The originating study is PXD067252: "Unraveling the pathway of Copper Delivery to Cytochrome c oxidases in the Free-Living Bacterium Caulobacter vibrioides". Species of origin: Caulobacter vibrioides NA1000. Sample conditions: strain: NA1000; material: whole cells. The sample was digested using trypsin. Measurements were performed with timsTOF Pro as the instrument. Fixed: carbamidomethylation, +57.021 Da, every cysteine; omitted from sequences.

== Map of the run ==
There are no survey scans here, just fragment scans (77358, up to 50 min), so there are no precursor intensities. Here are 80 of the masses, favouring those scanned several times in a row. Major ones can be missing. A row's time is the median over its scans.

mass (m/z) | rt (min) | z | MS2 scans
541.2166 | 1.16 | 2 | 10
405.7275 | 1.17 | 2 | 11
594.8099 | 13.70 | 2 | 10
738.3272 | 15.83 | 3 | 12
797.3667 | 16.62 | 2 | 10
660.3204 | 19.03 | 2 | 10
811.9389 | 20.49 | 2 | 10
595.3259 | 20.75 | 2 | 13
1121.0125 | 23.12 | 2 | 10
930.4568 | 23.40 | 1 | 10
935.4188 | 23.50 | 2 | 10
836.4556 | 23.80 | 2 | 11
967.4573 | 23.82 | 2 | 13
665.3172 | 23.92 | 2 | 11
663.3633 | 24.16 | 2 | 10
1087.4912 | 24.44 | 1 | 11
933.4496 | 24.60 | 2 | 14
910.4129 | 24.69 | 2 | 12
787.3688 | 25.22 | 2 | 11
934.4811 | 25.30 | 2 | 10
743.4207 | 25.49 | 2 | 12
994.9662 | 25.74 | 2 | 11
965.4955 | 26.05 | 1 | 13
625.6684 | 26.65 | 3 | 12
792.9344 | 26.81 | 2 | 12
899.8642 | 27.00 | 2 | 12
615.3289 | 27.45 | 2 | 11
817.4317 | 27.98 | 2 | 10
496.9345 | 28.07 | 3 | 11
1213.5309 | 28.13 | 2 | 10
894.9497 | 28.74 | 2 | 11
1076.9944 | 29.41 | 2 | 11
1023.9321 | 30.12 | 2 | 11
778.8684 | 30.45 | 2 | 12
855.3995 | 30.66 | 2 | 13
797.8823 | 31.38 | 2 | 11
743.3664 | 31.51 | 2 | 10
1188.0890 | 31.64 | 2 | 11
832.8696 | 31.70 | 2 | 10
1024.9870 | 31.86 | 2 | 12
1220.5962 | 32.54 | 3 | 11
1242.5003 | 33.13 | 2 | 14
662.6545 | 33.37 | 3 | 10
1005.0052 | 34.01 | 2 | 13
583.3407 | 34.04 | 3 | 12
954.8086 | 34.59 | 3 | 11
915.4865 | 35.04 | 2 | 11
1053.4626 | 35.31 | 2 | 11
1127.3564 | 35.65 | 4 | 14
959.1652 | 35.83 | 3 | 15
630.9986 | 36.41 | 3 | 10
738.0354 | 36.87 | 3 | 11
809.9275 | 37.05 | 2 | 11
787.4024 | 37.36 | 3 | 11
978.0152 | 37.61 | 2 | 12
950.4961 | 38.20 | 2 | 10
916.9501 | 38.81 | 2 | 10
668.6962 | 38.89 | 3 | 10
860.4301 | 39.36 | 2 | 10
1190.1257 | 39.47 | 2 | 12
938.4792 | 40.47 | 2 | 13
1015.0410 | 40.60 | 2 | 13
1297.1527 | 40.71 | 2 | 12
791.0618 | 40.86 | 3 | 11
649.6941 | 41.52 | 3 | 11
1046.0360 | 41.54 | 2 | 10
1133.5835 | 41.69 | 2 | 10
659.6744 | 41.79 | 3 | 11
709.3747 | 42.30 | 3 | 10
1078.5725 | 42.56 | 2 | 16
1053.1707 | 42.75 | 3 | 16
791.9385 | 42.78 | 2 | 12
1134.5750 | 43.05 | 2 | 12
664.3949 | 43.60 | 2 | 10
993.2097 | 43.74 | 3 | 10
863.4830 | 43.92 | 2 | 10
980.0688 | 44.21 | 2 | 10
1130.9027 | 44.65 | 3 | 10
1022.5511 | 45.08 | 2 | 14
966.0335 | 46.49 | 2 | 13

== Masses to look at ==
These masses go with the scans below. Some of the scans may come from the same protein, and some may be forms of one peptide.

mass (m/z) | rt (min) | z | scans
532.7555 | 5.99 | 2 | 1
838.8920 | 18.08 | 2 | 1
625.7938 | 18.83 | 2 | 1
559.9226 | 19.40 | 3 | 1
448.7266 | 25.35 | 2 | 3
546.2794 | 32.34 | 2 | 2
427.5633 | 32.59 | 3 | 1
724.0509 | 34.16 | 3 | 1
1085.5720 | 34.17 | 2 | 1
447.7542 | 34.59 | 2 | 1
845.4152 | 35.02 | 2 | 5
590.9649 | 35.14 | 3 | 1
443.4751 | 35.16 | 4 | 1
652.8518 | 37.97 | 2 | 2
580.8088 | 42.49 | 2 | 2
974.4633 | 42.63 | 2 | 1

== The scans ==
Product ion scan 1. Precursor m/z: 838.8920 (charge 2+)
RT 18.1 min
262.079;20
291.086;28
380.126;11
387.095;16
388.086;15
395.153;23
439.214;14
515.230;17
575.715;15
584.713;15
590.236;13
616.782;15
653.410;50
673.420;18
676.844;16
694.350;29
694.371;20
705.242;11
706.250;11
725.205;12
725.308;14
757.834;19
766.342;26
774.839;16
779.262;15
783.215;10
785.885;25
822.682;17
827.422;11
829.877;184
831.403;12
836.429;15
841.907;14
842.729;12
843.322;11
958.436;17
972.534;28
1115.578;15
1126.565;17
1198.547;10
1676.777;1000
Top candidate: CEDKGDHYLINGQK
Confidence in the match: tentative
Protein: Acyl-CoA dehydrogenase (CCNA_02128, A0A0H3CB66), if the peptide is right
Assigned peaks: 387.10 b3-H2O, 694.35 y12++, 705.24 b6, 829.88 parent-H2O++, 972.53 y8, 1126.57 y10-H2O, 1676.78 parent

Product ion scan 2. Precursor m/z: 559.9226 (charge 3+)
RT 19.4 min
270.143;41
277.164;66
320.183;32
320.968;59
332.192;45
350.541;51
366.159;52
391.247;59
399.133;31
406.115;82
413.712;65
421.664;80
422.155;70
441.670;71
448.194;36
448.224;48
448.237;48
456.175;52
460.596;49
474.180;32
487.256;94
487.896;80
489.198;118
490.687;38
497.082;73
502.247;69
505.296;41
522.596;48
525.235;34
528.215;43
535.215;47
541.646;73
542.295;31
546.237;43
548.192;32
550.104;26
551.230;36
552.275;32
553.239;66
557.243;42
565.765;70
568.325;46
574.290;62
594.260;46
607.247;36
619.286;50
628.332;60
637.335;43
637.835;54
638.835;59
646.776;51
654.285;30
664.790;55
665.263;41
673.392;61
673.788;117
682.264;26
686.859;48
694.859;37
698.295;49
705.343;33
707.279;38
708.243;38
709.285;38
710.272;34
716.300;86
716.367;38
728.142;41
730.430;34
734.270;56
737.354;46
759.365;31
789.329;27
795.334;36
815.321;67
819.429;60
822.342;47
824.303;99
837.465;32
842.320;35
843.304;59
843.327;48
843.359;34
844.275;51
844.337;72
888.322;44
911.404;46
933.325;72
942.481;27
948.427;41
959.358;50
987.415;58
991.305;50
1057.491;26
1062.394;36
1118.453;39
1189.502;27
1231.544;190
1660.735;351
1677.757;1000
Top candidate: CEDKGDHYLIN[Deamidated]GQK
Confidence in the match: firm
Protein: Acyl-CoA dehydrogenase (CCNA_02128, A0A0H3CB66)
Assigned peaks: 332.19 y3, 421.66 b7++, 487.26 y8++, 551.23 b9-NH3++, 628.33 y11-H2O++, 637.34 y11++, 637.84 y11++ isotope, 664.79 b11-H2O++, 665.26 b11-NH3++, 673.39 y6, 673.79 b11++, 759.37 y13++, 819.43 y7-NH3, 824.30 b7-H2O, 842.32 b7, 1118.45 b9, 1231.54 b10, 1677.76 parent

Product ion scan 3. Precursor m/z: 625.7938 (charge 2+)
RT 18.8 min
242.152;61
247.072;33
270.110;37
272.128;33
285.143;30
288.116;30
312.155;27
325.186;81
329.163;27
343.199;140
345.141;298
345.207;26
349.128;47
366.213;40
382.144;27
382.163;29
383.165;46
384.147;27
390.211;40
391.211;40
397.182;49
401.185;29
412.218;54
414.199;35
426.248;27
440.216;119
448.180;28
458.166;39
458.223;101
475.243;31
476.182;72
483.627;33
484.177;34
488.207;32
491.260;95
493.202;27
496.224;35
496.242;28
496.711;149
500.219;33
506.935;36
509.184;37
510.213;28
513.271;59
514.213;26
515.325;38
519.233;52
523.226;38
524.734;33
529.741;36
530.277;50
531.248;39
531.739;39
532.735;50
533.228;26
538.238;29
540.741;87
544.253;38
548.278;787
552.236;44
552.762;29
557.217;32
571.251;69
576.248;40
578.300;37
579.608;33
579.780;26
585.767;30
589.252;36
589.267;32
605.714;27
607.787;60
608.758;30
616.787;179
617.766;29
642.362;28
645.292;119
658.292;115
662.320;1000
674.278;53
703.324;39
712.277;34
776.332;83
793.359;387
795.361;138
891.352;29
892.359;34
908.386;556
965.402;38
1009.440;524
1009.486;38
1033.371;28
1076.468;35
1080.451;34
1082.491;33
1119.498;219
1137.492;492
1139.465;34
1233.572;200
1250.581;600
Top candidate: LGATDMNGTTNR
Confidence in the match: firm
Protein: M16 family peptidase (CCNA_02661, A0A0H3CB39)
Assigned peaks: 242.15 b3, 325.19 b4-H2O, 343.20 b4, 345.14 int(GATD), 390.21 y3, 397.18 y7++, 440.22 b5-H2O, 458.22 b5, 491.26 y4, 496.22 y9-H2O++, 496.71 y9-NH3++, 530.28 y5-H2O, 531.25 y5-NH3, 531.74 y10-H2O++, 540.74 y10++, 548.28 y5, 571.25 b6-H2O, 589.27 b6, 616.79 parent-H2O++, 645.29 y6-NH3, 662.32 y6, 776.33 y7-NH3, 793.36 y7, 891.35 y8-NH3, 908.39 y8, 1009.44 y9, 1076.47 b11, 1119.50 y11-H2O, 1137.49 y11, 1250.58 parent

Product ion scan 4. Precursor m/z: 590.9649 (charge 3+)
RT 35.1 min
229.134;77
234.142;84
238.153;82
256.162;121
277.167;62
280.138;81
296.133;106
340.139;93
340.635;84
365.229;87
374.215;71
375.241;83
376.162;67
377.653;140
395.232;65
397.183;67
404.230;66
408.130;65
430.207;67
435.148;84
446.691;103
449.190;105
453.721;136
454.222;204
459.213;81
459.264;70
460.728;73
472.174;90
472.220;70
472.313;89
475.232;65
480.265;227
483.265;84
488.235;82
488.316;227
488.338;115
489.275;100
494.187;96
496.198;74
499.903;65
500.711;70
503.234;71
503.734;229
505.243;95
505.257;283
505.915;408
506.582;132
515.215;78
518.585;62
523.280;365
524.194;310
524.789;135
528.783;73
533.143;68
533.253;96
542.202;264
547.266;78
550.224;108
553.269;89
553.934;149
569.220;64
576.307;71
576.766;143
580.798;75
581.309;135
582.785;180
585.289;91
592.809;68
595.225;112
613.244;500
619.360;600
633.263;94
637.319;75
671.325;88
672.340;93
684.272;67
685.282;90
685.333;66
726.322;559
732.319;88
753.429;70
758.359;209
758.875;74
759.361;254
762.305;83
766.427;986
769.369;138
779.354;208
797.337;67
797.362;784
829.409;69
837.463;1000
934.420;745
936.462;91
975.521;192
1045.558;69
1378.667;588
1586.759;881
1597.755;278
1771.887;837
Top candidate: LAAHSMDAHAFMLTVR
Confidence in the match: firm
Protein: Acyl-CoA dehydrogenase (CCNA_02128, A0A0H3CB66)
Assigned peaks: 238.15 b3-H2O, 256.16 b3, 280.14 int(AAH), 296.13 int(AHS), 375.24 y3, 480.27 b5, 488.32 y4, 503.23 b10++, 505.92 y13+++, 523.28 y9++, 553.27 y15+++, 576.77 b11++, 580.80 y10++, 585.29 parent-NH3+++, 619.36 y5, 637.32 y11-H2O++, 726.32 b7, 758.36 y13++, 766.43 y6, 769.37 a8, 779.35 b8-H2O, 797.36 b8, 829.41 y15++, 837.46 y7, 934.42 b9, 1045.56 y9, 1378.67 y12, 1586.76 y14

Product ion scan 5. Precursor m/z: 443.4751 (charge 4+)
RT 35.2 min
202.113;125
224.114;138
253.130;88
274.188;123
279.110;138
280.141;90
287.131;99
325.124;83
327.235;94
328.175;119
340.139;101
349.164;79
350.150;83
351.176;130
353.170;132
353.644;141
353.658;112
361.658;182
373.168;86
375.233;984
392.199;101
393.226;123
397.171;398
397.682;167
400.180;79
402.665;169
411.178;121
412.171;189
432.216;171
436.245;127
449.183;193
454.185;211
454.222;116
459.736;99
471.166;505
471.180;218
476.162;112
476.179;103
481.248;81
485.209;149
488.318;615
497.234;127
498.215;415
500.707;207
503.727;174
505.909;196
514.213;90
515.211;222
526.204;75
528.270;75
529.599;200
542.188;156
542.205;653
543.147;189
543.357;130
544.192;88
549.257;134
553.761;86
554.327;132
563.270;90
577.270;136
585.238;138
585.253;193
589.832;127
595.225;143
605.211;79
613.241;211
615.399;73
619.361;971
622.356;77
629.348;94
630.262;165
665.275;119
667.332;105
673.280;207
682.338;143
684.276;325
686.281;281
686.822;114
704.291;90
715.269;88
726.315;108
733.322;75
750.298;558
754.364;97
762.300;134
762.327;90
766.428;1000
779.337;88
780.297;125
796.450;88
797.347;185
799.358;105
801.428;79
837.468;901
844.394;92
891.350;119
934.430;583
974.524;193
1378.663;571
The same neutral mass as scan 4, in a different charge state and at about the same time. The peaks in common include scan 4's b9, y3, y4, y5, y6, y7, y12 and y13+++.
Top candidate: LAAHSMDAHAFMLTVR
Confidence in the match: firm
Protein: Acyl-CoA dehydrogenase (CCNA_02128, A0A0H3CB66)
Assigned peaks: 274.19 y2, 280.14 int(AAH), 375.23 y3, 392.20 int(FML), 393.23 b4, 471.17 int(HSMD), 488.32 y4, 505.91 y13+++, 529.60 y14+++, 619.36 y5, 726.32 b7, 766.43 y6, 779.34 b8-H2O, 797.35 b8, 837.47 y7, 934.43 b9, 974.52 y8, 1378.66 y12

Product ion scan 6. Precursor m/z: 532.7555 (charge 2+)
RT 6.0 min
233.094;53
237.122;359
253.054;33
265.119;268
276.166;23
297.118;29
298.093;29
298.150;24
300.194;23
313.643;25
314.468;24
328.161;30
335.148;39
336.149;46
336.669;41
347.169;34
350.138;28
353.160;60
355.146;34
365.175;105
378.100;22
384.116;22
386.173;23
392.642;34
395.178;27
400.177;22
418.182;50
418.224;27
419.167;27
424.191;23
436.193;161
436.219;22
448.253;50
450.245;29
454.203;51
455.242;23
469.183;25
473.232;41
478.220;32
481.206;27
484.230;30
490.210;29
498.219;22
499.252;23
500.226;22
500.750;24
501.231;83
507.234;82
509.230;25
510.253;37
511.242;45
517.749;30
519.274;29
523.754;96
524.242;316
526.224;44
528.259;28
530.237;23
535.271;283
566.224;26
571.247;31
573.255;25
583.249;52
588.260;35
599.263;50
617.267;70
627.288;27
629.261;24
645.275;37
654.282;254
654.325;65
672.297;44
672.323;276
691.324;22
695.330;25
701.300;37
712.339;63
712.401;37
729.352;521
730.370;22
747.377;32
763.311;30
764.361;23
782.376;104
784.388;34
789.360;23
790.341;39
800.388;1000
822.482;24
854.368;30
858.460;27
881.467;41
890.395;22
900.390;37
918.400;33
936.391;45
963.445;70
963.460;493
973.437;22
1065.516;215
Top candidate: TYAGHSTAEK
Confidence in the match: firm
Protein: Methylmalonyl-CoA mutase MeaA-like protein (CCNA_03177, A0A0H3CCK3)
Assigned peaks: 237.12 a2, 265.12 b2, 328.16 y6-NH3++, 336.15 b3, 336.67 y6++, 353.16 int(AGHS), 365.18 y7++, 386.17 b8-H2O++, 395.18 b8++, 473.23 y9-H2O++, 523.75 parent-H2O++, 524.24 parent-NH3++, 530.24 b5, 535.27 y5, 599.26 b6-H2O, 617.27 b6, 654.33 y6-H2O, 672.32 y6, 712.34 y7-NH3, 729.35 y7, 782.38 y8-H2O, 789.36 b8, 800.39 y8, 890.40 a9, 900.39 b9-H2O, 918.40 b9, 963.46 y9

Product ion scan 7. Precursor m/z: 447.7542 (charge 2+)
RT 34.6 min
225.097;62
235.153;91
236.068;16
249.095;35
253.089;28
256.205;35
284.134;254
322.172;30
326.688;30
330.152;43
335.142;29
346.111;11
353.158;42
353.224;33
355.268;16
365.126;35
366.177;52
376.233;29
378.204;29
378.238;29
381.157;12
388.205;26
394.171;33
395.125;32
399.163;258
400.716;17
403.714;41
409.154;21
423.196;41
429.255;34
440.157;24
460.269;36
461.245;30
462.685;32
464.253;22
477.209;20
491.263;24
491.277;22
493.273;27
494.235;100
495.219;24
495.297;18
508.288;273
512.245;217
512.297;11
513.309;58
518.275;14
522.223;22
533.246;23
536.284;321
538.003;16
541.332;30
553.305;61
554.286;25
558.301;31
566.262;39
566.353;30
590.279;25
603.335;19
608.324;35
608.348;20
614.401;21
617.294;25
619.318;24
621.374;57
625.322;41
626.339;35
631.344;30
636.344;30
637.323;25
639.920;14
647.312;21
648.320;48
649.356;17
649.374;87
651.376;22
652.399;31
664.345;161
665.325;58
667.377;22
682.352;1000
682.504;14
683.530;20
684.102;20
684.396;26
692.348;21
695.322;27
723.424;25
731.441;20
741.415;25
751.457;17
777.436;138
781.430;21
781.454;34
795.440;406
Top candidate: VLGLLDHQ
Confidence in the match: firm
Protein: Acyl-CoA dehydrogenase (CCNA_02128, A0A0H3CB66)
Assigned peaks: 284.13 y2, 366.18 int(LDH), 381.16 y3-H2O, 399.16 y3, 494.24 y4-H2O, 495.22 y4-NH3, 512.25 y4, 625.32 y5, 664.35 y6-H2O, 665.33 y6-NH3, 682.35 y6, 777.44 y7-H2O, 795.44 y7

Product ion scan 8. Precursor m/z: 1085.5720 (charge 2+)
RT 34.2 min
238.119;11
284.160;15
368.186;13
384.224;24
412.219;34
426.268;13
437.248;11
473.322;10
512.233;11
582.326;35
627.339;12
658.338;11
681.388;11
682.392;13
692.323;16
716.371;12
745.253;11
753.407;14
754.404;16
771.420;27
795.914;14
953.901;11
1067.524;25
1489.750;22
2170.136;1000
Top candidate: GPTGVAVVVSTGEAEDVEAVKR
Confidence in the match: tentative
Protein: Methylmalonyl-CoA mutase MeaA-like protein (CCNA_03177, A0A0H3CCK3), if the peptide is right
Assigned peaks: 238.12 b3-H2O, 384.22 a5, 412.22 b5, 473.32 y4, 582.33 b7, 681.39 b8, 1489.75 y14, 2170.14 parent

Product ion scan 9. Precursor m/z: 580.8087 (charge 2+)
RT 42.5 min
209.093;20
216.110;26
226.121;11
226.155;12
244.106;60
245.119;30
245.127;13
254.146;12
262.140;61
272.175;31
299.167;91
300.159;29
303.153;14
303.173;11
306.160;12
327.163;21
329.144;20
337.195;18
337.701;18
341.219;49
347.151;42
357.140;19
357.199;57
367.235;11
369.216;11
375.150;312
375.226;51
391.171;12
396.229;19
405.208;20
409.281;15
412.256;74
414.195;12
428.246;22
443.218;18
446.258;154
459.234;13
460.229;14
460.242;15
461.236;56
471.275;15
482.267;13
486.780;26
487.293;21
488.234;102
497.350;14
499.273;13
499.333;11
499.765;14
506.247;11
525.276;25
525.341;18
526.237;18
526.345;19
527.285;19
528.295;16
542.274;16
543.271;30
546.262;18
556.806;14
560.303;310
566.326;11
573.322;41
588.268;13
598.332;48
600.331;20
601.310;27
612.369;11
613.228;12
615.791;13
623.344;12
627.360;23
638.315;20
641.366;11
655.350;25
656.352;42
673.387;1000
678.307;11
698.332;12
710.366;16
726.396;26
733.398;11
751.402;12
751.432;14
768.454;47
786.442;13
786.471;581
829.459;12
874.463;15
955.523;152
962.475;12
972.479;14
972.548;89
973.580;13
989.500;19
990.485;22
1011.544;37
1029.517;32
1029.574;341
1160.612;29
Top candidate: MGWLLNAIDK
Confidence in the match: firm
Protein: M16 family peptidase (CCNA_02661, A0A0H3CB39)
Assigned peaks: 244.11 int(GW), 262.14 y2, 337.20 y6++, 341.22 int(LLN), 347.15 a3, 357.14 b3-H2O, 375.15 b3, 375.23 y3, 412.26 int(LLNA), 414.20 int(NAID), 428.25 y4-H2O, 446.26 y4, 486.78 y8++, 488.23 b4, 543.27 y5-NH3, 560.30 y5, 573.32 a5, 601.31 b5, 656.35 y6-NH3, 673.39 y6, 698.33 b6-NH3, 768.45 y7-H2O, 786.47 y7, 955.52 y8-NH3, 972.55 y8, 1011.54 y9-H2O, 1029.57 y9, 1160.61 parent

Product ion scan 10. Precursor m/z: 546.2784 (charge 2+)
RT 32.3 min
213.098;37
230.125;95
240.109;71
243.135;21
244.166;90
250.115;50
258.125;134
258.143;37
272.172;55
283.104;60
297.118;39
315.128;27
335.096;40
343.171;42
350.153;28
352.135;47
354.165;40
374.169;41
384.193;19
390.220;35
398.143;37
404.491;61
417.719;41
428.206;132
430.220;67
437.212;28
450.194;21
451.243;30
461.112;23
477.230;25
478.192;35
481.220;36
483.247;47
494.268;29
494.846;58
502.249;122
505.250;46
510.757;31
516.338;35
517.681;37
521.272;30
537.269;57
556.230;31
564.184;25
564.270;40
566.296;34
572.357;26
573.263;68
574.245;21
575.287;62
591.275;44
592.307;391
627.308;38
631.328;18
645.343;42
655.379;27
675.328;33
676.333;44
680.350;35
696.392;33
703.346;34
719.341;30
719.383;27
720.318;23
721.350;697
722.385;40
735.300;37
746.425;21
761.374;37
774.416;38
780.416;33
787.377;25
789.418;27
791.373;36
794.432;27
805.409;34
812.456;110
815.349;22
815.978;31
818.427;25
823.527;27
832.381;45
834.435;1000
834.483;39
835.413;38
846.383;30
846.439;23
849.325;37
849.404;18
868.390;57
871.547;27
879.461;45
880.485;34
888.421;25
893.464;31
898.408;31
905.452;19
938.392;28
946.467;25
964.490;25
Top candidate: AWLEANYPK
Confidence in the match: firm
Protein: Acyl-CoA dehydrogenase (CCNA_02128, A0A0H3CB66)
Assigned peaks: 230.13 a2, 240.11 b2-H2O, 243.14 int(LE), 244.17 y2, 258.13 b2, 297.12 int(EAN-H2O), 315.13 int(EAN), 417.72 y7++, 478.19 int(EANY), 502.25 y8-NH3++, 510.76 y8++, 521.27 y4, 537.27 parent-H2O++, 575.29 y5-NH3, 592.31 y5, 703.35 y6-H2O, 721.35 y6, 834.44 y7

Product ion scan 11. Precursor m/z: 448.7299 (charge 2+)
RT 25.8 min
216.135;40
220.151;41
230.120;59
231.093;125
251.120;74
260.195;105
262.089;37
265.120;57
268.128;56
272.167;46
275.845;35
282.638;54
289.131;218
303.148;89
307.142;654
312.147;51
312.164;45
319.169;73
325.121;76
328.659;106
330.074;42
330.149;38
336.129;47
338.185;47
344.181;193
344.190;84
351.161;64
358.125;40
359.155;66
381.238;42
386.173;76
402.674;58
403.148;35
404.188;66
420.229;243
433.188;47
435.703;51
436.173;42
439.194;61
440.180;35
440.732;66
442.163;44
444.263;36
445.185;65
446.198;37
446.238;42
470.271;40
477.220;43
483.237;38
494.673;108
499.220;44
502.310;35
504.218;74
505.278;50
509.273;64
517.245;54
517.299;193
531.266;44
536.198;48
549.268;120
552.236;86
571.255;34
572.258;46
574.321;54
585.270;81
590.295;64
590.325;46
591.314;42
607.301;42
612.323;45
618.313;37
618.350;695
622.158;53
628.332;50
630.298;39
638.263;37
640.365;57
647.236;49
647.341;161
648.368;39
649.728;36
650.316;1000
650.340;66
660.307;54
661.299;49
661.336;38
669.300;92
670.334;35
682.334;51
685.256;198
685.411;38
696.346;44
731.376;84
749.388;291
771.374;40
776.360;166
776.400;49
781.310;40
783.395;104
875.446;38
Top candidate: FVTELCK
Confidence in the match: firm
Protein: Methylmalonyl-CoA mutase MeaA-like protein (CCNA_03177, A0A0H3CCK3)
Assigned peaks: 289.13 y2-H2O, 307.14 y2, 344.18 int(TEL), 420.23 y3, 531.27 y4-H2O, 549.27 y4, 590.33 b5, 650.32 y5, 731.38 y6-H2O, 749.39 y6

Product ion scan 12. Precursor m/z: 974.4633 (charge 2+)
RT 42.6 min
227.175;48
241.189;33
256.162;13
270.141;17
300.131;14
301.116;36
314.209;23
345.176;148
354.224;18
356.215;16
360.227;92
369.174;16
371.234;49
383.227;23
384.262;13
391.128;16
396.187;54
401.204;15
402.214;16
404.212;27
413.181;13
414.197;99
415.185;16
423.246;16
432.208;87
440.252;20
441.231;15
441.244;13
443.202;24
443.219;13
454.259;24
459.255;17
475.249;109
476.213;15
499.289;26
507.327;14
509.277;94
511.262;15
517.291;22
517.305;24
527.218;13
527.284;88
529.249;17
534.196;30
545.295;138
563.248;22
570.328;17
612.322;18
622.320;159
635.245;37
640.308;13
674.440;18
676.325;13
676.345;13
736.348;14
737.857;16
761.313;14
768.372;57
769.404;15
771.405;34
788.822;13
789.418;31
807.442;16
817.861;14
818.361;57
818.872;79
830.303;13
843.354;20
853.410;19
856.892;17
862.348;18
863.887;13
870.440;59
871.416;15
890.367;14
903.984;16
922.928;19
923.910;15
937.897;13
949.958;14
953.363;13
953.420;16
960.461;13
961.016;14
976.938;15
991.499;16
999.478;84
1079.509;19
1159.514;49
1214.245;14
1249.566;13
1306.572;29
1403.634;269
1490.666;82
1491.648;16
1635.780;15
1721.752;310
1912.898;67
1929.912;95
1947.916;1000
Top candidate: LISGSSPFCETFFDNVK
Confidence in the match: firm
Protein: Acyl-CoA dehydrogenase (CCNA_02128, A0A0H3CB66)
Assigned peaks: 227.18 b2, 314.21 b3, 345.18 int(ISGS), 360.23 y3, 371.23 b4, 391.13 int(CET), 440.25 b5-H2O, 475.25 y4, 476.21 int(FDNV), 527.28 b6-H2O, 545.30 b6, 622.32 y5, 771.41 b8-H2O, 789.42 b8, 817.86 y14++, 853.41 y7-NH3, 870.44 y7, 999.48 y8, 1159.51 y9, 1306.57 y10, 1403.63 y11, 1490.67 y12, 1721.75 y15, 1947.92 parent

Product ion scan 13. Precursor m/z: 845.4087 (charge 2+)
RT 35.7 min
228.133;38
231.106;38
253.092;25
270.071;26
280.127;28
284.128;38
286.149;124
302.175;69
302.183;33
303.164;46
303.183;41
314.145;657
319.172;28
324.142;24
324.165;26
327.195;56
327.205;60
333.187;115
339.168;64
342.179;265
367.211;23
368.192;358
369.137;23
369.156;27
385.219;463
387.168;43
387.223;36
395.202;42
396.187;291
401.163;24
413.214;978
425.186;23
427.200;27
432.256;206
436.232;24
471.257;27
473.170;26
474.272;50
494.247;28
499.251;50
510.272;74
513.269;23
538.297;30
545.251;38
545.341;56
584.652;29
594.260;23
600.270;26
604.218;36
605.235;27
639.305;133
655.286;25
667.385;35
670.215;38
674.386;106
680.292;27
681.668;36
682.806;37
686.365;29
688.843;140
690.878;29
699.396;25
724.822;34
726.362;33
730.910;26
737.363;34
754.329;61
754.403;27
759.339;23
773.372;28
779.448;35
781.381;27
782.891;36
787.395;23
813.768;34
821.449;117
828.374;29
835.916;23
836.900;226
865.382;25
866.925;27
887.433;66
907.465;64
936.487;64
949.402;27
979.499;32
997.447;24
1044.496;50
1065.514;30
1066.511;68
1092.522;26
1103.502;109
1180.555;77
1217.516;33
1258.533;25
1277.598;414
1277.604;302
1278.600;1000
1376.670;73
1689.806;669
Top candidate: AGGQVPDEDFEIVASR
Confidence in the match: firm
Protein: Methylmalonyl-CoA mutase MeaA-like protein (CCNA_03177, A0A0H3CCK3)
Assigned peaks: 228.13 int(QV), 286.15 a4, 314.15 b4, 333.19 y3, 342.18 int(GGQV), 385.22 a5, 395.20 b5-H2O, 396.19 b5-NH3, 413.21 b5, 432.26 y4, 510.27 b6, 545.34 y5, 639.31 y11++, 674.39 y6, 688.84 y12++, 754.33 b8, 781.38 y14++, 821.45 y7, 836.90 parent-NH3++, 936.49 y8, 1065.51 y9, 1180.56 y10, 1277.60 y11, 1376.67 y12, 1689.81 parent

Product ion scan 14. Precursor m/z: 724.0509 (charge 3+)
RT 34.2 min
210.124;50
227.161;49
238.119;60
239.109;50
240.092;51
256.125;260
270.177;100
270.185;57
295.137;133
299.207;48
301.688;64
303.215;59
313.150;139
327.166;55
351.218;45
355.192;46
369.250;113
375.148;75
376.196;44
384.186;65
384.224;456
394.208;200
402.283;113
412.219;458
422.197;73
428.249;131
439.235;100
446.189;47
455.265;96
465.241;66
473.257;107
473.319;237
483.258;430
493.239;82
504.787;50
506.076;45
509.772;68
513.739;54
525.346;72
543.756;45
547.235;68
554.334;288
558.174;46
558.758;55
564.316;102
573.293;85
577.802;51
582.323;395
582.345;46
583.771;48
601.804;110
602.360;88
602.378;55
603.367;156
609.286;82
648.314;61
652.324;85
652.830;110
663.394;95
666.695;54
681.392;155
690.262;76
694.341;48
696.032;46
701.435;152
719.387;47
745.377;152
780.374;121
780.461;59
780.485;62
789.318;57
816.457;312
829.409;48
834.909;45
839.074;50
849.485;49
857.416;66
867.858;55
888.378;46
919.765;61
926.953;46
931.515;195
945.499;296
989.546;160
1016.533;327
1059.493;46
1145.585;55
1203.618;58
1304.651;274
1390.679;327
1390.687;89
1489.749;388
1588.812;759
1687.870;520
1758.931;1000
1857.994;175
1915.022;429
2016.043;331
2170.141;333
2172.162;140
Top candidate: GPTGVAVVVSTGEAEDVEAVKR
Confidence in the match: firm
Protein: Methylmalonyl-CoA mutase MeaA-like protein (CCNA_03177, A0A0H3CCK3)
Assigned peaks: 238.12 b3-H2O, 256.13 b3, 295.14 b4-H2O, 299.21 int(AVK), 301.69 y5++, 303.22 y2, 313.15 b4, 351.22 y6++, 369.25 int(VAVV), 375.15 int(STGE), 384.22 a5, 394.21 b5-H2O, 402.28 y3, 412.22 b5, 428.25 int(EAVK), 465.24 b6-H2O, 473.26 y8++, 473.32 y4, 483.26 b6, 564.32 b7-H2O, 573.29 y10++, 582.32 b7, 601.80 y11++, 602.36 y5, 652.32 y12++, 652.83 y12++ isotope, 681.39 b8, 701.44 y6, 745.38 y14++, 780.46 b9, 816.46 y7, 849.49 b10-H2O, 945.50 y8, 1016.53 y9, 1145.59 y10, 1390.68 y13, 1489.75 y14, 1588.81 y15, 1687.87 y16, 1758.93 y17, 1857.99 y18, 1915.02 y19, 2016.04 y20, 2170.14 parent

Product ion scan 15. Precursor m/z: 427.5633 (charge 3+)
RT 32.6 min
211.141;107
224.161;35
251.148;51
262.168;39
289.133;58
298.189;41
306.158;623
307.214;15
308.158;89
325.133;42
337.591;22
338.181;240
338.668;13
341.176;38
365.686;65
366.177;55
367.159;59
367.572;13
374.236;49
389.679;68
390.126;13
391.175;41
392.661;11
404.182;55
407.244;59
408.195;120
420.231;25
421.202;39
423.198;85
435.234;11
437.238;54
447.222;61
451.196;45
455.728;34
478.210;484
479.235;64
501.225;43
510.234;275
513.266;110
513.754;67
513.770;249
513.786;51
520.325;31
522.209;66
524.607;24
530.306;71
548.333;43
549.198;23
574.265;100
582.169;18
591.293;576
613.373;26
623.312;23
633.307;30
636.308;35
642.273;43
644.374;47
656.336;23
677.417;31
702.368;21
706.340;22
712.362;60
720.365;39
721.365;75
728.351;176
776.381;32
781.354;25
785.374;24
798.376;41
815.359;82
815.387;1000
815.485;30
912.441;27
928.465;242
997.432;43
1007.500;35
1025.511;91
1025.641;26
Top candidate: VGVPISHLGDMR
Confidence in the match: firm
Protein: Methylmalonyl-CoA mutase MeaA-like protein (CCNA_03177, A0A0H3CCK3)
Assigned peaks: 251.15 int(HL), 289.13 y2-NH3, 306.16 y2, 338.18 int(ISH), 408.20 y7++, 423.20 int(HLGD), 435.23 int(PISH), 455.73 y8-H2O++, 478.21 y4, 513.27 y9++, 574.27 y5-NH3, 591.29 y5, 728.35 y6, 815.39 y7, 928.47 y8, 1007.50 y9-H2O, 1025.51 y9

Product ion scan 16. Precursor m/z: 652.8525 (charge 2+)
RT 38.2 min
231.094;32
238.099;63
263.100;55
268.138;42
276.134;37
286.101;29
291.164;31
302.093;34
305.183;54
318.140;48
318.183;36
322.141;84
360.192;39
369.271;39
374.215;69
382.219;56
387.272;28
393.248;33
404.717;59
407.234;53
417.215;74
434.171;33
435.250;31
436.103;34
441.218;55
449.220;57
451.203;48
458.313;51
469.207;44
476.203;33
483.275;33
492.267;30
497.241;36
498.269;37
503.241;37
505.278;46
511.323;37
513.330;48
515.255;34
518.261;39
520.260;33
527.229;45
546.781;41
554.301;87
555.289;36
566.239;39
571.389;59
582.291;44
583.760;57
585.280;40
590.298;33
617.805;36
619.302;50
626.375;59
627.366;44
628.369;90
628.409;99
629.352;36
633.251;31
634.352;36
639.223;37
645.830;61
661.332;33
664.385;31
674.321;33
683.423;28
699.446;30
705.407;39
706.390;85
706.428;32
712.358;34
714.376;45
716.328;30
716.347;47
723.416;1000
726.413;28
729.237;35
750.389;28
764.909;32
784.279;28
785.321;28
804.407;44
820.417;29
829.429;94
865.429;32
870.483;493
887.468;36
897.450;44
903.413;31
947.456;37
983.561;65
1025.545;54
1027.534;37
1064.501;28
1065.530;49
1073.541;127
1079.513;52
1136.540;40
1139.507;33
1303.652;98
Top candidate: GTYIFPPGPSLR
Confidence in the match: good
Protein: Methylmalonyl-CoA mutase MeaA-like protein (CCNA_03177, A0A0H3CCK3)
Assigned peaks: 322.14 b3, 417.22 b4-H2O, 483.28 y9-H2O++, 554.30 a5, 582.29 b5, 661.33 b6-H2O, 705.41 y7-H2O, 706.39 y7-NH3, 723.42 y7, 870.48 y8, 983.56 y9

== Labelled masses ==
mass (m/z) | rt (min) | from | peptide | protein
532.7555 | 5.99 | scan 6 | TYAGHSTAEK | Methylmalonyl-CoA mutase MeaA-like protein (A0A0H3CCK3)
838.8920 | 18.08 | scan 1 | CEDKGDHYLINGQK (uncertain) | Acyl-CoA dehydrogenase (A0A0H3CB66), if the peptide is right
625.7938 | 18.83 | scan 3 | LGATDMNGTTNR | M16 family peptidase (A0A0H3CB39)
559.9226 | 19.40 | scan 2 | CEDKGDHYLIN[Deamidated]GQK | Acyl-CoA dehydrogenase (A0A0H3CB66)
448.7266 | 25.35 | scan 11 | FVTELCK | Methylmalonyl-CoA mutase MeaA-like protein (A0A0H3CCK3)
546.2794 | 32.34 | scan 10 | AWLEANYPK | Acyl-CoA dehydrogenase (A0A0H3CB66)
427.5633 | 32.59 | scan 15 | VGVPISHLGDMR | Methylmalonyl-CoA mutase MeaA-like protein (A0A0H3CCK3)
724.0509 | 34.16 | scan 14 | GPTGVAVVVSTGEAEDVEAVKR | Methylmalonyl-CoA mutase MeaA-like protein (A0A0H3CCK3)
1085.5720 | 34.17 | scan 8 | GPTGVAVVVSTGEAEDVEAVKR (uncertain) | Methylmalonyl-CoA mutase MeaA-like protein (A0A0H3CCK3), if the peptide is right
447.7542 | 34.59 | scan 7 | VLGLLDHQ | Acyl-CoA dehydrogenase (A0A0H3CB66)
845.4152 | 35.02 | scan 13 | AGGQVPDEDFEIVASR | Methylmalonyl-CoA mutase MeaA-like protein (A0A0H3CCK3)
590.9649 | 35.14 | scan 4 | LAAHSMDAHAFMLTVR | Acyl-CoA dehydrogenase (A0A0H3CB66)
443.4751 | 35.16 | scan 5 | LAAHSMDAHAFMLTVR | Acyl-CoA dehydrogenase (A0A0H3CB66)
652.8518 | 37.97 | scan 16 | GTYIFPPGPSLR | Methylmalonyl-CoA mutase MeaA-like protein (A0A0H3CCK3)
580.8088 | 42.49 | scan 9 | MGWLLNAIDK | M16 family peptidase (A0A0H3CB39)
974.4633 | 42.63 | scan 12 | LISGSSPFCETFFDNVK | Acyl-CoA dehydrogenase (A0A0H3CB66)

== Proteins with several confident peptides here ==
- Scans 2, 4, 5, 7, 10 and 12: 5 peptides of Acyl-CoA dehydrogenase (CCNA_02128, A0A0H3CB66). These scans cover residues 18-26, 153-166, 212-228, 294-309 and 394-401 of its 401 residues. Scan 1 may belong here too.
- Scans 3 and 9: 2 peptides of M16 family peptidase (CCNA_02661, A0A0H3CB39). These scans cover residues 129-140 and 165-174 of its 935 residues.
- Scans 6, 11, 13, 14, 15 and 16: 6 peptides of Methylmalonyl-CoA mutase MeaA-like protein (CCNA_03177, A0A0H3CCK3). These scans cover residues 18-27, 69-80, 138-149, 202-217, 228-234 and 495-516 of its 662 residues. Scan 8 may belong here too.